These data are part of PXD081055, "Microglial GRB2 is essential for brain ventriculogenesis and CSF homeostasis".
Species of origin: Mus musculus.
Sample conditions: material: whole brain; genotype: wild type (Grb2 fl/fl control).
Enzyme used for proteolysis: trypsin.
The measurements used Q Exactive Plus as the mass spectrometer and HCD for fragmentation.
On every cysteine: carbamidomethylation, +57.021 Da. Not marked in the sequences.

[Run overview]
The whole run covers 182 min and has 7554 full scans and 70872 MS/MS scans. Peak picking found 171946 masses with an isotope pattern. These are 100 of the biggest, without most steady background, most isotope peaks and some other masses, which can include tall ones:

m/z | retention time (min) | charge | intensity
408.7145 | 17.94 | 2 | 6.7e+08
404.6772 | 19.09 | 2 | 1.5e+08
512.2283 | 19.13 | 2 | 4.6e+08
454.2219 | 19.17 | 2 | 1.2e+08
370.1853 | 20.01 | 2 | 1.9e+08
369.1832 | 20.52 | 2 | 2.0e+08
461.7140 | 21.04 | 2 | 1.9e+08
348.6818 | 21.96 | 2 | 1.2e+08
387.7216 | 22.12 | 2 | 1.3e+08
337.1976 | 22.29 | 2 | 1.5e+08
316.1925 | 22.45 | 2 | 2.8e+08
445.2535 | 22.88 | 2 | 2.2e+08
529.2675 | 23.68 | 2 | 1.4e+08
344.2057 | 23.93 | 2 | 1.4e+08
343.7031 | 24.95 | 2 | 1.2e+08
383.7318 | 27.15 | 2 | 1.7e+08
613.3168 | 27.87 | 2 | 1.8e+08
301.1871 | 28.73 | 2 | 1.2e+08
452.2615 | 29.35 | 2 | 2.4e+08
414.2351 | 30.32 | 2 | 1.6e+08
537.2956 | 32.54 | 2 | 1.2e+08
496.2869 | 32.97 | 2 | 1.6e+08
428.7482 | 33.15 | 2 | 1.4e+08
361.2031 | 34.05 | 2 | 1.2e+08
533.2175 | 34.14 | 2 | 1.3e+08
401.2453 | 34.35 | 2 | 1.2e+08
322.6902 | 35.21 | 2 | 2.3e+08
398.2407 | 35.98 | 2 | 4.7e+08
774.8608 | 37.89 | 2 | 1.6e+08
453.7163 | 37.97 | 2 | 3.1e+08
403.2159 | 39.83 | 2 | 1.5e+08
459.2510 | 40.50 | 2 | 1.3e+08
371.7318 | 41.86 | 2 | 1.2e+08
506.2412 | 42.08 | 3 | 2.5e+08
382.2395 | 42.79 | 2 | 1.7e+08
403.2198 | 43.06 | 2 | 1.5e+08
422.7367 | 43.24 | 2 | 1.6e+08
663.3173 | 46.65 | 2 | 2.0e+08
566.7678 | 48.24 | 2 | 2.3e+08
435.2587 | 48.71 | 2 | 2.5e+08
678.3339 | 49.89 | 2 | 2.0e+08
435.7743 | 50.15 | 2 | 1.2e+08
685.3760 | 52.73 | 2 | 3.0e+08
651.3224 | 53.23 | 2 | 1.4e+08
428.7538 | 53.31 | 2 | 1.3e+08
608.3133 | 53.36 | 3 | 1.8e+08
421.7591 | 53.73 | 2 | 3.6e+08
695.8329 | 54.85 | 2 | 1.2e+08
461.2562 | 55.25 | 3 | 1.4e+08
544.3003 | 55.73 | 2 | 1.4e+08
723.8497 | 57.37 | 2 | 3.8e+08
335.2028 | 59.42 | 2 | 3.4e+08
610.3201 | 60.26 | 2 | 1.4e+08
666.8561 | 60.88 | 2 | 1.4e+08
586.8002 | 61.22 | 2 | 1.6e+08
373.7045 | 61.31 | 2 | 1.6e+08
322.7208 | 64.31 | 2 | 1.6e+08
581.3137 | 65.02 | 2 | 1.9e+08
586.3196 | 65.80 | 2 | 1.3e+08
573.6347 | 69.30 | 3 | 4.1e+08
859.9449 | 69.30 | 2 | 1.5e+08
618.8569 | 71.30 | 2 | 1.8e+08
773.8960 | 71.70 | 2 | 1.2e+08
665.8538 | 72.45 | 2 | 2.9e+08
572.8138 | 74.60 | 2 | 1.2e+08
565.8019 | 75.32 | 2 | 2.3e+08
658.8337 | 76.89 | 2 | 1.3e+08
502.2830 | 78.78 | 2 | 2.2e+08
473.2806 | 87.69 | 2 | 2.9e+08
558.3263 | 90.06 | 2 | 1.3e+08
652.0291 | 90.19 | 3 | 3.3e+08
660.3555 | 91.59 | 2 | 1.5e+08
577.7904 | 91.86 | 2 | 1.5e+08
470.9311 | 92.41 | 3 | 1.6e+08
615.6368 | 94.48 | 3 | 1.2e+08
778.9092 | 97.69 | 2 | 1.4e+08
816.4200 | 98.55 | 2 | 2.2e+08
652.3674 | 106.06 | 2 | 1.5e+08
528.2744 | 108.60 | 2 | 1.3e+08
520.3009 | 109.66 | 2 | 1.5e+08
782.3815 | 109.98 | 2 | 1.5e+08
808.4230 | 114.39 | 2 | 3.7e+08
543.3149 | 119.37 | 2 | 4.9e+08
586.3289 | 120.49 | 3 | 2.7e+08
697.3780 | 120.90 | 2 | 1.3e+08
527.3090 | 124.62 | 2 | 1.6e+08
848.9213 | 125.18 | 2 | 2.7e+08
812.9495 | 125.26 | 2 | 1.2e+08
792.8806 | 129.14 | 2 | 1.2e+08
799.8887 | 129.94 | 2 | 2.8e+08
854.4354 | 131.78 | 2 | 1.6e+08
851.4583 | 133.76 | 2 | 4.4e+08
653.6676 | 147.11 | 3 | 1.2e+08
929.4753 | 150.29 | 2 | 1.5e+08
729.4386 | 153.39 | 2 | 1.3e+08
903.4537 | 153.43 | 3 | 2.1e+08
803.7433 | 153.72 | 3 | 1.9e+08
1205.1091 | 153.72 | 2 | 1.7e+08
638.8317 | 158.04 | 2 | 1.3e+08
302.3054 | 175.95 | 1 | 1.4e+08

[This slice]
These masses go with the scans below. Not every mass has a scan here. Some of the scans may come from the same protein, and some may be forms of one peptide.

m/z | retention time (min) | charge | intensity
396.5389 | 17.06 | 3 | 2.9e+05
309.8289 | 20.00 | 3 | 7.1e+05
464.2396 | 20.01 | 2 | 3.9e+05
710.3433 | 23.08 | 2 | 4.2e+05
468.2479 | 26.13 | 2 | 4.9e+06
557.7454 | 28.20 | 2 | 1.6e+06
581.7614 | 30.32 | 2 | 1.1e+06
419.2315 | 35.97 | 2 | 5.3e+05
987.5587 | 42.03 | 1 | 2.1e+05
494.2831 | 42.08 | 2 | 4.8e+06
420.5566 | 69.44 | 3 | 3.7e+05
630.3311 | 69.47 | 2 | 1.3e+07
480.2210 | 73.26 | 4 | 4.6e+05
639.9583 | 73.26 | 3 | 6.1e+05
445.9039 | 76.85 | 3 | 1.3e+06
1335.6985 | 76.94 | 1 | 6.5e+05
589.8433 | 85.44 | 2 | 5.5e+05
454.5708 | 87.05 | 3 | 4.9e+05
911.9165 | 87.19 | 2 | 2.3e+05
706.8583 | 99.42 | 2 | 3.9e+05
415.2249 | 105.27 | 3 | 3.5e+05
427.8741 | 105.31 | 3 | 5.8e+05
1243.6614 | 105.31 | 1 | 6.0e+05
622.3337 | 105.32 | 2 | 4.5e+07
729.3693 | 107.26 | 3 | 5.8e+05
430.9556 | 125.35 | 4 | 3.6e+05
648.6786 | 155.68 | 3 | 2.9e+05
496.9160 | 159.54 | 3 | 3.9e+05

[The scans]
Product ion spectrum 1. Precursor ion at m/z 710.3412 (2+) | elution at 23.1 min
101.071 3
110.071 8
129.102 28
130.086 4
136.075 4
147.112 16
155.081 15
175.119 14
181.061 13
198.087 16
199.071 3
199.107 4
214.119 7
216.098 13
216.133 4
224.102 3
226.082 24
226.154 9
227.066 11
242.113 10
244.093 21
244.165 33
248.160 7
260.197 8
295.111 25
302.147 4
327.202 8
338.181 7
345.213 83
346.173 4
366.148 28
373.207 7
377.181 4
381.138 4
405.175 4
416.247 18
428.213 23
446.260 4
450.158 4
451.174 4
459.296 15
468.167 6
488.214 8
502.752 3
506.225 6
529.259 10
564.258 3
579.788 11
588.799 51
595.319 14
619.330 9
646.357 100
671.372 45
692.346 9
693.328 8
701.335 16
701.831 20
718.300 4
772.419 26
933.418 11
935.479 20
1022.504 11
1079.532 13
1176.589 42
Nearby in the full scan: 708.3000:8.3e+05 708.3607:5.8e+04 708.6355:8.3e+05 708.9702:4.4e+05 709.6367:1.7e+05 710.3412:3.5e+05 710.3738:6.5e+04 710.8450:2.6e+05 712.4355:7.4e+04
Assignment: QDPGSYTPDSKPK [confident, 99%]
Source protein: Membrane protein MLC1 (Mlc1, Q8VHK5)
Fragment matches:
a1 101.071
y1-18 129.102
y1-17 130.086
immonium Y 136.075
y1 147.112
internal PG 155.081
internal TP 199.107
a2 216.098
internal SK 216.133
internal PGS-18 224.102
b2-18 226.082
y2-18 226.154
b2-17 227.066
internal PGS 242.113
b2 244.093
y2 244.165
b4-17 381.138
internal PGSY 405.175
internal PDSK 428.213
y4 459.296
b5-17 468.167
y9-18^2+ 502.752
internal PGSYT 506.225
y11-18^2+ 579.788
y11^2+ 588.799
y6 671.372
p-18^2+ 701.335
p-17^2+ 701.831
y7 772.419
y8 935.479
y10 1079.532
y11 1176.589

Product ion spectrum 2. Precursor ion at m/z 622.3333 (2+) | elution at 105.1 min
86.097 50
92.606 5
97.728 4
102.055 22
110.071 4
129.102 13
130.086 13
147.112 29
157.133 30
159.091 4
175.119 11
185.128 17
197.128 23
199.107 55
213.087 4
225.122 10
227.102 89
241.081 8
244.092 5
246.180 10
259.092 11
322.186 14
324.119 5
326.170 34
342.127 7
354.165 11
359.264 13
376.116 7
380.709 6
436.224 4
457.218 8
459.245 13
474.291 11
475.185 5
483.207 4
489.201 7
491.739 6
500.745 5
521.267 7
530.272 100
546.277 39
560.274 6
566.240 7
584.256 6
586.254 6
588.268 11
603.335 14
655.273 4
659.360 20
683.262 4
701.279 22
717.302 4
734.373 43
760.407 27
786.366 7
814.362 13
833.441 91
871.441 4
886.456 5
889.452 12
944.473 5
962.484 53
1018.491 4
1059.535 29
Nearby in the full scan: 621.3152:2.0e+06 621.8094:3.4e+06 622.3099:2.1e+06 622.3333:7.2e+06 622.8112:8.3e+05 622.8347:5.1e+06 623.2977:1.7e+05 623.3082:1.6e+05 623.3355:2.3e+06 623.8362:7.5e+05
Assignment: LAPEVMEDLVK [confident, 99%]
Source protein: Visinin-like protein 1 (Vsnl1, P62761)
Fragment matches:
immonium L/I 86.097
immonium E 102.055
y1-18 129.102
y1-17 130.086
y1 147.112
a2 157.133
b2 185.128
internal PE-28 199.107
internal PE 227.102
y2 246.180
internal PEV 326.170
y3 359.264
internal MED 376.116
y4 474.291
internal VMED 475.185
internal EVME 489.201
y9-18^2+ 521.267
y9^2+ 530.272
internal PEVME 586.254
y5 603.335
internal PEVMED 701.279
y6 734.373
y7 833.441
y8-18 944.473
y8 962.484
y9 1059.535

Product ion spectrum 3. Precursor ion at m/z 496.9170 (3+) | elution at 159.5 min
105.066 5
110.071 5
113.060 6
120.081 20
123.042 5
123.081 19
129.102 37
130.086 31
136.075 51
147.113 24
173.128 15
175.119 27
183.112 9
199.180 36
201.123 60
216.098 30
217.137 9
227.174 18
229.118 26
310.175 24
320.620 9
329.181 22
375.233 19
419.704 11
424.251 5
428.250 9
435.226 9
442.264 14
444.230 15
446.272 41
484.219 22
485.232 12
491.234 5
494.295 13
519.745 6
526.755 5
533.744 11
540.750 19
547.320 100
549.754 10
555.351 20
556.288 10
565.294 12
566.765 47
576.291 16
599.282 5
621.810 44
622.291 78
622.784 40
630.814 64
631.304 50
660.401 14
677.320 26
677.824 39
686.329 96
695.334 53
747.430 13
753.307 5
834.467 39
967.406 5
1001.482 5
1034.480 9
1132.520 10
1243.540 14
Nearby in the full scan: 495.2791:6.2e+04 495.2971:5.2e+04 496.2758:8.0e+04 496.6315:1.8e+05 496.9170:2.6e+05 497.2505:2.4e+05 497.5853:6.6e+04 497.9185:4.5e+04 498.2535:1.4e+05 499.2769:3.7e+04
Assignment: VEMLEIIEAIYK and a calcium ion in place of two protons (+37.947 Da), position not fixed by the fragments [probable, 90%]
Source protein: Visinin-like protein 1 (Vsnl1, P62761)
Fragment matches:
y1-18 129.102
y1-17 130.086
immonium Y 136.075
y1 147.113
internal II-28 199.180
a2 201.123
internal II 227.174
b2 229.118
y2 310.175
y7-18^2+ 435.226
y7^2+ 444.230
p-17^3+ 491.234
y4 494.295
y9-18^2+ 556.288
y9^2+ 565.294
y10-18^2+ 621.810
y10^2+ 630.814
y11-18^2+ 686.329
y11^2+ 695.334

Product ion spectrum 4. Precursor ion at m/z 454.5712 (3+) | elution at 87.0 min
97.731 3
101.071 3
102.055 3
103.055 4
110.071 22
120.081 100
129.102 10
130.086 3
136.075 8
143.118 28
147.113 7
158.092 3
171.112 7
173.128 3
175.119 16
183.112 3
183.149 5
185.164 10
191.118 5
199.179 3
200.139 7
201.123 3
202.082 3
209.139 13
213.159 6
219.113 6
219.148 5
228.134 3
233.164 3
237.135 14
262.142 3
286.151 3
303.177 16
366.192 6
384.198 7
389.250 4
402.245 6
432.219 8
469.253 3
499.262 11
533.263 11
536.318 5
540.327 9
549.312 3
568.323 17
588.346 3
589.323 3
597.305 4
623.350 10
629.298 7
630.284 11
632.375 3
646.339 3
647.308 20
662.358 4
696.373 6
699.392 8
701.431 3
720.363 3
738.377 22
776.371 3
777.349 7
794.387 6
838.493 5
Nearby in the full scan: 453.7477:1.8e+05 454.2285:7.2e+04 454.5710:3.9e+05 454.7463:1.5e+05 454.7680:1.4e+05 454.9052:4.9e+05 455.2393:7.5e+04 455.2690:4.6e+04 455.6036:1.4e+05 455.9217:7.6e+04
Assignment: HVFAIFNTEQR [possible, 50%]; or HVFALFNTEQR [possible, 50%]
These differ only by I and L, which have the same mass.
Source protein: Dynamin-3 (Dnm3, Q8BZ98) (or a close relative)
Fragment matches under the best match:
immonium Q 101.071
immonium E 102.055
immonium H 110.071
immonium F 120.081
y1-17 158.092
y1 175.119
internal FA-28 191.118
a2 209.139
internal FA 219.113
b2 237.135
y2-17 286.151
y2 303.177
b3-18 366.192
b3 384.198
y3 432.219
y4 533.263
a5 540.327
b5 568.323
y5-18 629.298
y5-17 630.284
y5 647.308
y6-18 776.371
y6-17 777.349
y6 794.387

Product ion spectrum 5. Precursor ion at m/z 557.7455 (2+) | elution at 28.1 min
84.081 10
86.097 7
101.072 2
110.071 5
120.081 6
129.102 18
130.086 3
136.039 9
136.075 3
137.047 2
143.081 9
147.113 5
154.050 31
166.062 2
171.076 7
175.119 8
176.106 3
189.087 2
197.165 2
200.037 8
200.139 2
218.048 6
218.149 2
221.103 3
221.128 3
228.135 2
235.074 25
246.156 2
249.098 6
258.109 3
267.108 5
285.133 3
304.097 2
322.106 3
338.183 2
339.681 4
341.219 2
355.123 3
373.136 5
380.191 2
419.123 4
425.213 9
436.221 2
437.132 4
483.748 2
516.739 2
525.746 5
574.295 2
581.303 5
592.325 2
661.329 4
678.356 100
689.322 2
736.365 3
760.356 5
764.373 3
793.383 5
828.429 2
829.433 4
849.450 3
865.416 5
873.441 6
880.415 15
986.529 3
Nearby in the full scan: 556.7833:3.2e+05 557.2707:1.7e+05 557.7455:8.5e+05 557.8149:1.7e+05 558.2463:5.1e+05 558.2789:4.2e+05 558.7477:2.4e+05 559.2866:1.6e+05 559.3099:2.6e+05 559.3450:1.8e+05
Assignment: SM[+15.9949]SDPGVSYR [confident, 99%]
Source protein: Pyruvate dehydrogenase E1 component subunit alpha, somatic form, mitochondrial (Pdha1, P35486)
Fragment matches:
immonium Y 136.075
b2-64 171.076
y1 175.119
b2 235.074
b3-64 258.109
b3-18 304.097
b3 322.106
y2 338.183
y6^2+ 339.681
b4-64 373.136
b4-18 419.123
y3 425.213
b4 437.132
p-64^2+ 525.746
y5 581.303
y6-17 661.329
y6 678.356
y7 793.383
y8 880.415

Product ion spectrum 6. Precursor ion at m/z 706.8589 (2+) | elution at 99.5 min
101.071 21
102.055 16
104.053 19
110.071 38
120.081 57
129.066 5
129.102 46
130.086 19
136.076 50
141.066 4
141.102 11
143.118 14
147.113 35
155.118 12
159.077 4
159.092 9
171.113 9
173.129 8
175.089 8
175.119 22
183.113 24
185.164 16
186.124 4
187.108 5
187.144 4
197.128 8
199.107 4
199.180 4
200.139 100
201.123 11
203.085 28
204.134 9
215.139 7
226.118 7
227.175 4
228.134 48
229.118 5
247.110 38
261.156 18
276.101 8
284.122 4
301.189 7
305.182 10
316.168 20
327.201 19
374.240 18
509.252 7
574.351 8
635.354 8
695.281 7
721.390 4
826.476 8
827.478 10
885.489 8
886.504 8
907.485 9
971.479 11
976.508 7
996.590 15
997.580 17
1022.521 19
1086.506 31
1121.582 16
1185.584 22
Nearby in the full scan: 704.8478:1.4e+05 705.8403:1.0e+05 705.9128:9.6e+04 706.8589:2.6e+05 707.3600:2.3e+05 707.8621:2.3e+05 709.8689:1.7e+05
Assignment: NLVDSYM[+15.9949]SIINK [confident, 99%]
Source protein: Dynamin-3 (Dnm3, Q8BZ98)
Fragment matches:
immonium M 104.053
y1-18 129.102
y1-17 130.086
immonium Y 136.076
y1 147.113
a2 200.139
b2 228.134
y2 261.156
b3 327.201
y3 374.240
y5 574.351
y6 721.390
y8-64 907.485
y8 971.479
y9 1086.506
y10-64 1121.582
y10 1185.584

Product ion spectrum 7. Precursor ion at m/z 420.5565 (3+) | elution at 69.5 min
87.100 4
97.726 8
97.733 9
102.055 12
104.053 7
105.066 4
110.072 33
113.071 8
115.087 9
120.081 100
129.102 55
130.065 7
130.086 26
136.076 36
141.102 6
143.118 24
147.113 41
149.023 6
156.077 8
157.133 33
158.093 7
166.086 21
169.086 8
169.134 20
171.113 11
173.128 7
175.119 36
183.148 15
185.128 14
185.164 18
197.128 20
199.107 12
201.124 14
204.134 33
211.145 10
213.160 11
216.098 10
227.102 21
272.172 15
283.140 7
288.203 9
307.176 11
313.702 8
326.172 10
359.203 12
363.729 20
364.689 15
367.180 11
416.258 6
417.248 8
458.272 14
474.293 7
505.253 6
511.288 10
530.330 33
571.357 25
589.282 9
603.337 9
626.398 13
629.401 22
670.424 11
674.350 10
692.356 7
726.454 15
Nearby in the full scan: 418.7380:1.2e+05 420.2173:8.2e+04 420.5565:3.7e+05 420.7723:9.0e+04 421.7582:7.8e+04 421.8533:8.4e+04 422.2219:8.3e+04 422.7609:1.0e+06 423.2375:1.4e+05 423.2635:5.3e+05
Relative to scan 2, this peptide measures about 16.00 Da heavier. The peaks in common include that scan's b2, y1, y4 and y5.
Assignment: LAPEVM[+15.9949]EDLVK [probable, 90%]
Source protein: Visinin-like protein 1 (Vsnl1, P62761)
Fragment matches:
immonium E 102.055
immonium M 104.053
y1-18 129.102
y1-17 130.086
y1 147.113
a2 157.133
b2 185.128
y6-17^2+ 367.180
y4 474.293
y5 603.337

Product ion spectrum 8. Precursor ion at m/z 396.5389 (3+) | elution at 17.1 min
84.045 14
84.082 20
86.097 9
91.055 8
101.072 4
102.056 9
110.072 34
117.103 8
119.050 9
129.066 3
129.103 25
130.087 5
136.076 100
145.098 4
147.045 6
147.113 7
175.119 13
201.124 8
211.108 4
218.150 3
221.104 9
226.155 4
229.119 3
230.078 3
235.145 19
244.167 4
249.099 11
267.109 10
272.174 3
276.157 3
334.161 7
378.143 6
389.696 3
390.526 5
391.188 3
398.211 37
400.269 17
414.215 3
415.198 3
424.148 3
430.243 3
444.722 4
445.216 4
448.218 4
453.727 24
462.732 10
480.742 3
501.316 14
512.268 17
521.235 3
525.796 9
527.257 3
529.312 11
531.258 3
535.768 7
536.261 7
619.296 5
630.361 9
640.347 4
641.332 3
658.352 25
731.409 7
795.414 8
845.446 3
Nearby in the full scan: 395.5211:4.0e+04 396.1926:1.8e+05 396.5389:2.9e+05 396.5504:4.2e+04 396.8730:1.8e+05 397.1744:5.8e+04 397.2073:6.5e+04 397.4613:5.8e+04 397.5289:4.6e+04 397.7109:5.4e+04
Assignment: VQDNTETPKR [probable, 90%]
Source protein: Rab proteins geranylgeranyltransferase component A 1 (Chm, Q9QXG2)
Fragment matches:
immonium E-18 84.045
immonium K-17 84.082
immonium Q 101.072
immonium E 102.056
y1 175.119
b2-17 211.108
y3 400.269
y8^2+ 480.742
y4 501.316
y9-18^2+ 535.768
y9-17^2+ 536.261
y5 630.361
y6 731.409
y7 845.446

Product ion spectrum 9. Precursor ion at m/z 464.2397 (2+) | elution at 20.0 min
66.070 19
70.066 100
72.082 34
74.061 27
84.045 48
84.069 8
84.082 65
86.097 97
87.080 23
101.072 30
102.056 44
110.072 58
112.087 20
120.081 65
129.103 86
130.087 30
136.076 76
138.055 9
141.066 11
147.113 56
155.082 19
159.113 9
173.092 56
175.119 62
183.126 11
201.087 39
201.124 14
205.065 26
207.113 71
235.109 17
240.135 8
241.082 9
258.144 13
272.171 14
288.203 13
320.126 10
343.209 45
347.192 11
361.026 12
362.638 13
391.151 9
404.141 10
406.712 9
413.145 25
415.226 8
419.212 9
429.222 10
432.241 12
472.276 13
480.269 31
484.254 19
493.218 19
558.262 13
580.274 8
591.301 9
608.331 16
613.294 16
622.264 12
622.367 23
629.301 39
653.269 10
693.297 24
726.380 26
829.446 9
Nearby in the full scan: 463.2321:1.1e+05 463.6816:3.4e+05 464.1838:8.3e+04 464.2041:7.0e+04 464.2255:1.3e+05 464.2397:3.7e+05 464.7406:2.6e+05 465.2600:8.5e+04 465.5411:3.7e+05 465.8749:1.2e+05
Assignment: M[+15.9949]GTPHLQK [probable, 90%]
Source protein: Dynamin-3 (Dnm3, Q8BZ98) (or a close relative)
Fragment matches:
immonium P 70.066
immonium T 74.061
immonium Q-17 84.045
immonium K-17 84.082
immonium L/I 86.097
immonium Q 101.072
immonium H 110.072
y1-18 129.103
y1-17 130.087
b2-64 141.066
y1 147.113
b2 205.065
y2-17 258.144
p-64^2+ 432.241
y5 622.367

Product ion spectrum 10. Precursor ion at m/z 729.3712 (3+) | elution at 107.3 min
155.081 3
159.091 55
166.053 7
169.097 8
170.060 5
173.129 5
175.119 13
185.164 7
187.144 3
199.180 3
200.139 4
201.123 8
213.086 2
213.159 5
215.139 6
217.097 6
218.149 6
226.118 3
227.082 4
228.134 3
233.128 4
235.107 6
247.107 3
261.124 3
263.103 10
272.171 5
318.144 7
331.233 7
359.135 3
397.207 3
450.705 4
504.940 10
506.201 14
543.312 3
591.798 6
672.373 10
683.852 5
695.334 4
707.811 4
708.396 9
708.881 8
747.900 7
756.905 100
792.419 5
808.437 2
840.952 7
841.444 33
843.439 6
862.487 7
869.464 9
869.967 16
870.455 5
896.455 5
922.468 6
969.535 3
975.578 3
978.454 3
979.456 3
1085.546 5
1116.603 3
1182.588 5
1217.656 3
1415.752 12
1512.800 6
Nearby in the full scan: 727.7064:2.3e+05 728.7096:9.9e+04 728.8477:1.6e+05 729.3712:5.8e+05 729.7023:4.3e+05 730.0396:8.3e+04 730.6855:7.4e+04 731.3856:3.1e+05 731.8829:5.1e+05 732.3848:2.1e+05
Assignment: FDWGPAPPTTFKPNSPDLAK [confident, 99%]
Source protein: Protocadherin 9 (Pcdh9, F8VPK8)
Fragment matches:
internal GP 155.081
immonium W 159.091
internal PA 169.097
y2-18 200.139
y2-17 201.123
internal PD 213.086
y2 218.149
internal GPA 226.118
a2 235.107
b2 263.103
y3 331.233
internal DWG 359.135
internal PPTT 397.207
b4 506.201
y5 543.312
internal PPTTFK 672.373
y14-18^2+ 747.900
y14^2+ 756.905
y15^2+ 792.419
y16^2+ 840.952
y8 841.444
y17^2+ 869.464
y17^2+ 13C 869.967
y9 969.535
y10 1116.603
y11 1217.656
y13 1415.752
y14 1512.800

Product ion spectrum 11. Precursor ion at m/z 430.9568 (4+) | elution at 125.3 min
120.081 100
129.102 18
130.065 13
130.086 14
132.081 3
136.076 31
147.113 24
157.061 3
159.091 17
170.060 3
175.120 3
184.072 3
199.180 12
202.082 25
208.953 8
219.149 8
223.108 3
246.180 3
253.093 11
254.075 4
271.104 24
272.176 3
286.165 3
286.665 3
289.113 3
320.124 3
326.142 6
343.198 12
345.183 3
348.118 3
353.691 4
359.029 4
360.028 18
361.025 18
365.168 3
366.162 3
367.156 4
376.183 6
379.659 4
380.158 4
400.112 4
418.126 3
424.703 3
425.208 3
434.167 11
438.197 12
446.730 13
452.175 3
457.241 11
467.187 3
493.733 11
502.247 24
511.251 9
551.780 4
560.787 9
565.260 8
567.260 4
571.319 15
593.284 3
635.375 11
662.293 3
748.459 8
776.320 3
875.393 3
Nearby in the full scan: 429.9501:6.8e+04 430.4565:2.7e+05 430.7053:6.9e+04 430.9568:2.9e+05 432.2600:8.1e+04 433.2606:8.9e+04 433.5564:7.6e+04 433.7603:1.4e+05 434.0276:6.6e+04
Assignment: NSNCFVEWIPNNVK [probable, 90%]
Source protein: Tubulin beta-1 chain (Tubb1, A2AQ07)
Fragment matches:
immonium F 120.081
y1-18 129.102
y1-17 130.086
y1 147.113
immonium W 159.091
b2-18 184.072
b2 202.082
y2 246.180
y5^2+ 286.165
y3-17 343.198
internal FVE 376.183
y4-17 457.241
y5 571.319

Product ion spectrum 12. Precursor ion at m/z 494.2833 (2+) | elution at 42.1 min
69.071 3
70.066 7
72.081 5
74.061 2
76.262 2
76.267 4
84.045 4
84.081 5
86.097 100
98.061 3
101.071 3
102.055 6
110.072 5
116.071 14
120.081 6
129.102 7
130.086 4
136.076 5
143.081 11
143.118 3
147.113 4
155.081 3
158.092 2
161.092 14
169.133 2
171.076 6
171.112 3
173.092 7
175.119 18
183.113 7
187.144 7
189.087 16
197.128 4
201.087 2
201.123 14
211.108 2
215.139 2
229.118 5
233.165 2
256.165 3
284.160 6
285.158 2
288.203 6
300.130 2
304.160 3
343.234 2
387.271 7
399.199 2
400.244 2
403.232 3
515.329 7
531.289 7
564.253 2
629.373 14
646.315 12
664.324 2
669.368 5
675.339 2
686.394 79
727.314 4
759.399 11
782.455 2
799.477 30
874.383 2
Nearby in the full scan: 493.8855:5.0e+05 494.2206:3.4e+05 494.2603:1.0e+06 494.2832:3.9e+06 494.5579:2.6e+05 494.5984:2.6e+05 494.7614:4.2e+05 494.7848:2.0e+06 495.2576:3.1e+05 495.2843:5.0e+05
Assignment: STIGNQVIR [confident, 99%]
Source protein: Dynamin-3 (Dnm3, Q8BZ98)
Fragment matches:
immonium V 72.081
immonium T 74.061
immonium Q-17 84.045
immonium L/I 86.097
immonium Q 101.071
internal IG-28 143.118
y1-17 158.092
a2 161.092
b2-18 171.076
internal IG 171.112
y1 175.119
internal TI-28 187.144
b2 189.087
internal TI-18 197.128
internal TI 215.139
b3-18 284.160
internal IGN 285.158
y2 288.203
internal GNQ 300.130
y3 387.271
internal GNQV 399.199
y7^2+ 400.244
y4 515.329
y5 629.373
y6-17 669.368
y6 686.394
y7-17 782.455
y7 799.477

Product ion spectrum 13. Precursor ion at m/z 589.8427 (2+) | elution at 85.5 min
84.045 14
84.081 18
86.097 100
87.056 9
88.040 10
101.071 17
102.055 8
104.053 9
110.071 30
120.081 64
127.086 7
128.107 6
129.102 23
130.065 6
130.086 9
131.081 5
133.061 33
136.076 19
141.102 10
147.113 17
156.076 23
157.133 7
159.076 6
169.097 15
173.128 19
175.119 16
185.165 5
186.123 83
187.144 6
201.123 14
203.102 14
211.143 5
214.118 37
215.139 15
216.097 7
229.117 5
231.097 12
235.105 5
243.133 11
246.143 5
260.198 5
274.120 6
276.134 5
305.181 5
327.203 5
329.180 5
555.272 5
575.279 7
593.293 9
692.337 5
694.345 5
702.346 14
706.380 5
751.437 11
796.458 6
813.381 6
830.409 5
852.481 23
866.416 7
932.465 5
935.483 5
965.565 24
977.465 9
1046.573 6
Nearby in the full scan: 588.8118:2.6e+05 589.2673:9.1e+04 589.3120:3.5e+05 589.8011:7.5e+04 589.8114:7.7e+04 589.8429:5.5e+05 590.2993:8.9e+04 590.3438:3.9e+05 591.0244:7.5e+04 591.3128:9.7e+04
Assignment: NVITYSQIIK [confident, 99%]
Source protein: Rab proteins geranylgeranyltransferase component A 1 (Chm, Q9QXG2)
Fragment matches:
immonium Q-17 84.045
immonium K-17 84.081
immonium L/I 86.097
a1 87.056
immonium Q 101.071
y1-18 129.102
y1-17 130.086
immonium Y 136.076
y1 147.113
a2 186.123
b2 214.118
y2 260.198
b3 327.203
internal SQI 329.180
y6 751.437
y7 852.481
y8 965.565

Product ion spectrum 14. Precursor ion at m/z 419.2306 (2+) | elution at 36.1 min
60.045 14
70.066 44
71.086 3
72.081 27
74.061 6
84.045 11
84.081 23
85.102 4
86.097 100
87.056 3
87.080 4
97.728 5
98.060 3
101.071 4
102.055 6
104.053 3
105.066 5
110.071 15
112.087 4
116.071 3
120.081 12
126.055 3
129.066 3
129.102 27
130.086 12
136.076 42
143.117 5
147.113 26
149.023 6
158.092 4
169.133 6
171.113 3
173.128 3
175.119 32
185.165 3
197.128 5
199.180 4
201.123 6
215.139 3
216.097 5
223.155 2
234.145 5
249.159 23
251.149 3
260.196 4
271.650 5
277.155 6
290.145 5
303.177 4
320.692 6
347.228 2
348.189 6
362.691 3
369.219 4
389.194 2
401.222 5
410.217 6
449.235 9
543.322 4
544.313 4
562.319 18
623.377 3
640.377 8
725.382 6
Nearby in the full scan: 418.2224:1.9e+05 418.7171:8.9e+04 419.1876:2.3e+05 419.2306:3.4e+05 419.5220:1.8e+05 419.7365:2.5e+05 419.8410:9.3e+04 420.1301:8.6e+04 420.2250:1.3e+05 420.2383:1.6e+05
Assignment: FQSQISK [possible, 40%]; or KM[+15.9949]QSSLK [unlikely, 10%]
The fragments do not clearly separate these candidates.
Fragment matches under the best match:
immonium S 60.045
immonium Q-17 84.045
immonium K-17 84.081
immonium L/I 86.097
immonium Q 101.071
immonium F 120.081
y1-18 129.102
y1-17 130.086
y1 147.113
y2 234.145
y3 347.228
p-18^2+ 410.217
y5-18 544.313
y5 562.319

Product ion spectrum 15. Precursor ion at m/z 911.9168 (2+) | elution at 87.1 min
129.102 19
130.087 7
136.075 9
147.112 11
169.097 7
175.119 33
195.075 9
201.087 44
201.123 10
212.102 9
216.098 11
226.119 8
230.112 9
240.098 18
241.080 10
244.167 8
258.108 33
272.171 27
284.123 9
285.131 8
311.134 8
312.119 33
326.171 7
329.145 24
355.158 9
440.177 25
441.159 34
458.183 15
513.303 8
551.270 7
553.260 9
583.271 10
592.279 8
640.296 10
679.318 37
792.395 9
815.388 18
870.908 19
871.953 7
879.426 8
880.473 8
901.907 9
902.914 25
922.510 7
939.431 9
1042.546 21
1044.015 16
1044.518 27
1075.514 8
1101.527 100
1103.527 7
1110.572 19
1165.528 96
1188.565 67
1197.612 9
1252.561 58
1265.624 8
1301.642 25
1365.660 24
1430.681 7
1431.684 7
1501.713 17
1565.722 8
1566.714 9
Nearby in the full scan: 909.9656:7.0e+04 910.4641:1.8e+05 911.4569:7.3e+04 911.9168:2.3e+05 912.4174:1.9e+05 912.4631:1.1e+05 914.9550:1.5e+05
Assignment: QEAELSPEM[+15.9949]ISSGSWR [confident, 99%]
Source protein: Phenylalanine--tRNA ligase alpha subunit (Farsa, Q8C0C7)
Fragment matches:
y1 175.119
internal EA 201.087
internal LS 201.123
a2 230.112
b2-18 240.098
b2-17 241.080
b2 258.108
b3-18 311.134
b3-17 312.119
b3 329.145
b4-18 440.177
b4-17 441.159
b4 458.183
y10-64^2+ 551.270
b5-18 553.260
y10^2+ 583.271
y5 592.279
b6-18 640.296
y6 679.318
y7 792.395
p-18^2+ 902.914
y8 939.431
y10-64 1101.527
y10 1165.528
y11-64 1188.565
y11 1252.561
y12-64 1301.642
y12 1365.660
y13-64 1430.681
y13-64 13C 1431.684
y14 1565.722
y14 13C 1566.714

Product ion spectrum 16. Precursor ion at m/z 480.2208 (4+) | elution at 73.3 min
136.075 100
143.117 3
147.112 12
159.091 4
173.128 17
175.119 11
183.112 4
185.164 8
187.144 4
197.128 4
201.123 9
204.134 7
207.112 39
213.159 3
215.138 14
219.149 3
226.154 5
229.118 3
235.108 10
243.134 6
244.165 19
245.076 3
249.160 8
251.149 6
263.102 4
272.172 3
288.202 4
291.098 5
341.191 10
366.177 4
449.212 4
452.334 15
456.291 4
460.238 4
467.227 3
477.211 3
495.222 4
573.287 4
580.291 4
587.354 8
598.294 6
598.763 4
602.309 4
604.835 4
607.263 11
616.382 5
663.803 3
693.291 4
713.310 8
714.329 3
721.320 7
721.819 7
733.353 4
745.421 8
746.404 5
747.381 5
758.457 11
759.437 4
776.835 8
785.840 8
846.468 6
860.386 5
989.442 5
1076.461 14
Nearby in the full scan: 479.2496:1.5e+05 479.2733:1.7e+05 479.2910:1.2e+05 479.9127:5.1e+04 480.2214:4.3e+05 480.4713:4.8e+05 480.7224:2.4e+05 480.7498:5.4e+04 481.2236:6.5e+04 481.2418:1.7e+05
Assignment: AYLEDLHSEFDEQHGK [confident, 99%]
Source protein: Vesicle-trafficking protein SEC22b (Sec22b, O08547)
Fragment matches:
immonium Y 136.075
y1 147.112
internal DL-28 201.123
y2 204.134
a2 207.112
internal LE-28 215.138
internal DL 229.118
b2 235.108
internal LE 243.134
internal ED 245.076
internal LH 251.149
internal FD 263.102
y3 341.191
internal DLH 366.177
internal LHSE 467.227
y8^2+ 495.222
y5-18 580.291
y5 598.294
y10^2+ 607.263
y11^2+ 663.803
y6 713.310
y12^2+ 721.320
y12^2+ 13C 721.819
y13-18^2+ 776.835
y13^2+ 785.840
y7 860.386
y8 989.442
y9 1076.461

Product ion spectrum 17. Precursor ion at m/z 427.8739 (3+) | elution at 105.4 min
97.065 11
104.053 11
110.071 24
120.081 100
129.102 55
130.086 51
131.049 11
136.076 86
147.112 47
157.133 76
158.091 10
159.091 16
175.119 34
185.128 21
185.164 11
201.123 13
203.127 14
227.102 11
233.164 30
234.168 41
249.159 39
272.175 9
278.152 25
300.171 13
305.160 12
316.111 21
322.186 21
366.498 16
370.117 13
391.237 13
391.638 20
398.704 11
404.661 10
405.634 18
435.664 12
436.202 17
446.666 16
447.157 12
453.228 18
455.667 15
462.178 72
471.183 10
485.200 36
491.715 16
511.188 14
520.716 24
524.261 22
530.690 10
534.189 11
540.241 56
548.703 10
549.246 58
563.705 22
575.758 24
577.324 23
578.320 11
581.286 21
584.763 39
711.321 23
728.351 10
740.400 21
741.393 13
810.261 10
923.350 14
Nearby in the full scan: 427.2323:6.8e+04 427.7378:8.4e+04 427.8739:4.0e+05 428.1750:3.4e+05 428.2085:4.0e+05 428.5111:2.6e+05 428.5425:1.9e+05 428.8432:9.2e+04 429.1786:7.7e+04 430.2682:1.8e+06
Against scan 2, the neutral mass is about 37.95 Da heavier. Shared peaks include that scan's b2 and y1. Shifted by that mass, divided by the ion's charge: scan 2's y9^2+ to 549.246.
Assignment: LAPEVMEDLVK with a calcium ion in place of two protons (+37.947 Da); the site is not settled [likely, 80%]
Source protein: Visinin-like protein 1 (Vsnl1, P62761), if the peptide is right
Fragment matches:
immonium M 104.053
y1-18 129.102
y1-17 130.086
y1 147.112
a2 157.133
b2 185.128
y9^3+ 366.498
y7^2+ 436.202
y8-18^2+ 491.715
y9-18^2+ 540.241
y9^2+ 549.246
y10-18^2+ 575.758
y10^2+ 584.763
b8 923.350

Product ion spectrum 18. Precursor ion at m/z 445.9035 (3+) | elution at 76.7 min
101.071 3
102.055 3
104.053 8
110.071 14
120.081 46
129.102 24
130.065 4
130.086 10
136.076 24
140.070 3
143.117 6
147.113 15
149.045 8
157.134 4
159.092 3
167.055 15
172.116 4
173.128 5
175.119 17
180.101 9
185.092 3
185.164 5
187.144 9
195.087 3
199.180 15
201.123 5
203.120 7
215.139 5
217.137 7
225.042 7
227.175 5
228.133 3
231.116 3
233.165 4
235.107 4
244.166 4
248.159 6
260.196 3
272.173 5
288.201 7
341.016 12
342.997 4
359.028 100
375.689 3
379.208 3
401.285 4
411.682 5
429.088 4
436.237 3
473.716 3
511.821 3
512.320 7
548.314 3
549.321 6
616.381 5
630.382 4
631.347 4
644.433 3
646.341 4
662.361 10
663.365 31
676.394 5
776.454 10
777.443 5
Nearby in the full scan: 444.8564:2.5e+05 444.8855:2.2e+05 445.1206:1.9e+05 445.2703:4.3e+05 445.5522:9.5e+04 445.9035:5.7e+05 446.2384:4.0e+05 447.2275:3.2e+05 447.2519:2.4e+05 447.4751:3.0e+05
Assignment: ILNSFSVM[+15.9949]PSPK [probable, 90%]
Source protein: Tubulin beta-1 chain (Tubb1, A2AQ07)
Fragment matches:
immonium M 104.053
immonium F 120.081
y1-18 129.102
y1-17 130.086
y1 147.113
a2 199.180
b2 227.175
y2 244.166
b6 662.361

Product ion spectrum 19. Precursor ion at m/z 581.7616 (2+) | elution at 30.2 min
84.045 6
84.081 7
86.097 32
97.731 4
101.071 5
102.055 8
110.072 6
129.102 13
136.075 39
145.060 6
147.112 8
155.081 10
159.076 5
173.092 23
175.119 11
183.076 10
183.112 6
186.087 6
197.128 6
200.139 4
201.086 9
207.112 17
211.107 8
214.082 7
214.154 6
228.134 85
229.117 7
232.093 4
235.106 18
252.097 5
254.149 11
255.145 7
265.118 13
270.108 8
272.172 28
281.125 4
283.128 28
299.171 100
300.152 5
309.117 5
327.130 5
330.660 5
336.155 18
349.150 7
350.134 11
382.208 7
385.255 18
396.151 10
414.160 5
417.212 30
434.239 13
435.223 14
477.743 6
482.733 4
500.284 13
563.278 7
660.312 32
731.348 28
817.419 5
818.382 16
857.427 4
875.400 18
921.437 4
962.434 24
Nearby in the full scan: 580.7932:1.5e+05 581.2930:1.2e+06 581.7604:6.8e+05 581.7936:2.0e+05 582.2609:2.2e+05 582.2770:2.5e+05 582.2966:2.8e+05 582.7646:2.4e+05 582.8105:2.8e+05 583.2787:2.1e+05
Assignment: EASGSACDLPR [confident, 99%]
Source protein: 2-aminoethanethiol dioxygenase (Ado, Q6PDY2)
Fragment matches:
immonium E-18 84.045
immonium L/I 86.097
a1 102.055
a2 173.092
y1 175.119
b2-18 183.076
b2 201.086
internal SGS-18 214.082
internal SGS 232.093
y2-17 255.145
b3-18 270.108
y2 272.172
b4-18 327.130
y5^2+ 330.660
y3 385.255
b5-18 414.160
y4 500.284
y5 660.312
y6 731.348
y7 818.382
y8 875.400
y9 962.434

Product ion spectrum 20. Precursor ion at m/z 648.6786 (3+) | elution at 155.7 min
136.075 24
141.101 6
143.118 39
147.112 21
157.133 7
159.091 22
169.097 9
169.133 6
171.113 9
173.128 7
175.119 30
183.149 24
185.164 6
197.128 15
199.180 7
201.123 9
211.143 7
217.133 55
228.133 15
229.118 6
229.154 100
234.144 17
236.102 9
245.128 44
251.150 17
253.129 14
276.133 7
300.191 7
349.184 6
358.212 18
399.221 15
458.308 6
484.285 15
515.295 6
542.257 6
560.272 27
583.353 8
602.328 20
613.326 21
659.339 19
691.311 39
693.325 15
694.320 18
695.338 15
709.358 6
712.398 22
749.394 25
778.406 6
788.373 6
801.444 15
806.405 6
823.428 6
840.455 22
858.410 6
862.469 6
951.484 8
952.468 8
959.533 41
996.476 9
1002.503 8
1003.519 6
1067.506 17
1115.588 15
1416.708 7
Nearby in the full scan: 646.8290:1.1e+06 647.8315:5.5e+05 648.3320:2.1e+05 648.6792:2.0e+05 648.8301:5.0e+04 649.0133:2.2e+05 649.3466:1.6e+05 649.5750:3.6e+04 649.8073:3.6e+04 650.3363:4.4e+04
Assignment: AVPFISDVFQQVEHISK [confident, 99%]
Source protein: GDNF family receptor alpha-1 (Gfra1, P97785)
Fragment matches:
a2 143.118
y1 147.112
b2 171.113
y2 234.144
y4 484.285
y5 613.326
y6 712.398
y7-17 823.428
y7 840.455
y8-17 951.484
y9 1115.588
y12 1416.708

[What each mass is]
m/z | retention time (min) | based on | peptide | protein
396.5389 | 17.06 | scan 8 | VQDNTETPKR | Chm
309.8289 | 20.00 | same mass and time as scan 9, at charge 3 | M[+15.9949]GTPHLQK | Dnm3 (or a close relative)
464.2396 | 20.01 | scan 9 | M[+15.9949]GTPHLQK | Dnm3 (or a close relative)
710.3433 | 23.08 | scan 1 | QDPGSYTPDSKPK | Mlc1
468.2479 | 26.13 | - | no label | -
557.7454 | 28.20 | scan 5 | SM[+15.9949]SDPGVSYR | Pdha1
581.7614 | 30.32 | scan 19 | EASGSACDLPR | Ado
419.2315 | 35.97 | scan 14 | FQSQISK (only a guess) | -
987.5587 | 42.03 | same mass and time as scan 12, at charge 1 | STIGNQVIR | Dnm3
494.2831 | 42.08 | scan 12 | STIGNQVIR | Dnm3
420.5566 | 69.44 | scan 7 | LAPEVM[+15.9949]EDLVK | Vsnl1
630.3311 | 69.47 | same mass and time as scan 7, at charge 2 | LAPEVM[+15.9949]EDLVK | Vsnl1
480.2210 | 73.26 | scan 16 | AYLEDLHSEFDEQHGK | Sec22b
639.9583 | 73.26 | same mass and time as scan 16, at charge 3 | AYLEDLHSEFDEQHGK | Sec22b
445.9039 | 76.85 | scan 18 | ILNSFSVM[+15.9949]PSPK | Tubb1
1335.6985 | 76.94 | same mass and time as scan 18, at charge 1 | ILNSFSVM[+15.9949]PSPK | Tubb1
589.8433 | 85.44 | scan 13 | NVITYSQIIK | Chm
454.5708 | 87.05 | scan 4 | HVFAIFNTEQR (I or L uncertain) | Dnm3 (or a close relative)
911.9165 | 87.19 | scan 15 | QEAELSPEM[+15.9949]ISSGSWR | Farsa
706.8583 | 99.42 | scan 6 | NLVDSYM[+15.9949]SIINK | Dnm3
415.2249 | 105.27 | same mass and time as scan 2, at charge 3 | LAPEVMEDLVK | Vsnl1
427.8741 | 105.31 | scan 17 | LAPEVMEDLVK with a calcium ion in place of two protons (+37.947 Da); the site is not settled (uncertain) | Vsnl1, if the peptide is right
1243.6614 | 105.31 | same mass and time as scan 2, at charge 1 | LAPEVMEDLVK | Vsnl1
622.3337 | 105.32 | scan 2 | LAPEVMEDLVK | Vsnl1
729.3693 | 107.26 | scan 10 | FDWGPAPPTTFKPNSPDLAK | Pcdh9
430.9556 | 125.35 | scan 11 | NSNCFVEWIPNNVK | Tubb1
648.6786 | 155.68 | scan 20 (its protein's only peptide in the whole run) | AVPFISDVFQQVEHISK | Gfra1 (rests on one peptide)
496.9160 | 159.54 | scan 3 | VEMLEIIEAIYK and a calcium ion in place of two protons (+37.947 Da), position not fixed by the fragments | Vsnl1

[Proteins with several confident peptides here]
- Scans 2, 3 and 7: 2 peptides of Visinin-like protein 1 (Vsnl1, P62761). These scans cover residues 8-18 and 119-130 of its 191 residues. Scan 17 may belong here too.
- Scans 4, 6, 9 and 12: 4 peptides of Dynamin-3 (Dnm3, Q8BZ98). These scans cover residues 272-279, 510-518, 580-590 and 658-669 of its 863 residues. 2 of the peptides could also come from a close relative.
- Scans 8 and 13: 2 peptides of Rab proteins geranylgeranyltransferase component A 1 (Chm, Q9QXG2). These scans cover residues 215-234 of its 665 residues.
- Scans 11 and 18: 2 peptides of Tubulin beta-1 chain (Tubb1, A2AQ07). These scans cover residues 163-174 and 337-350 of its 451 residues.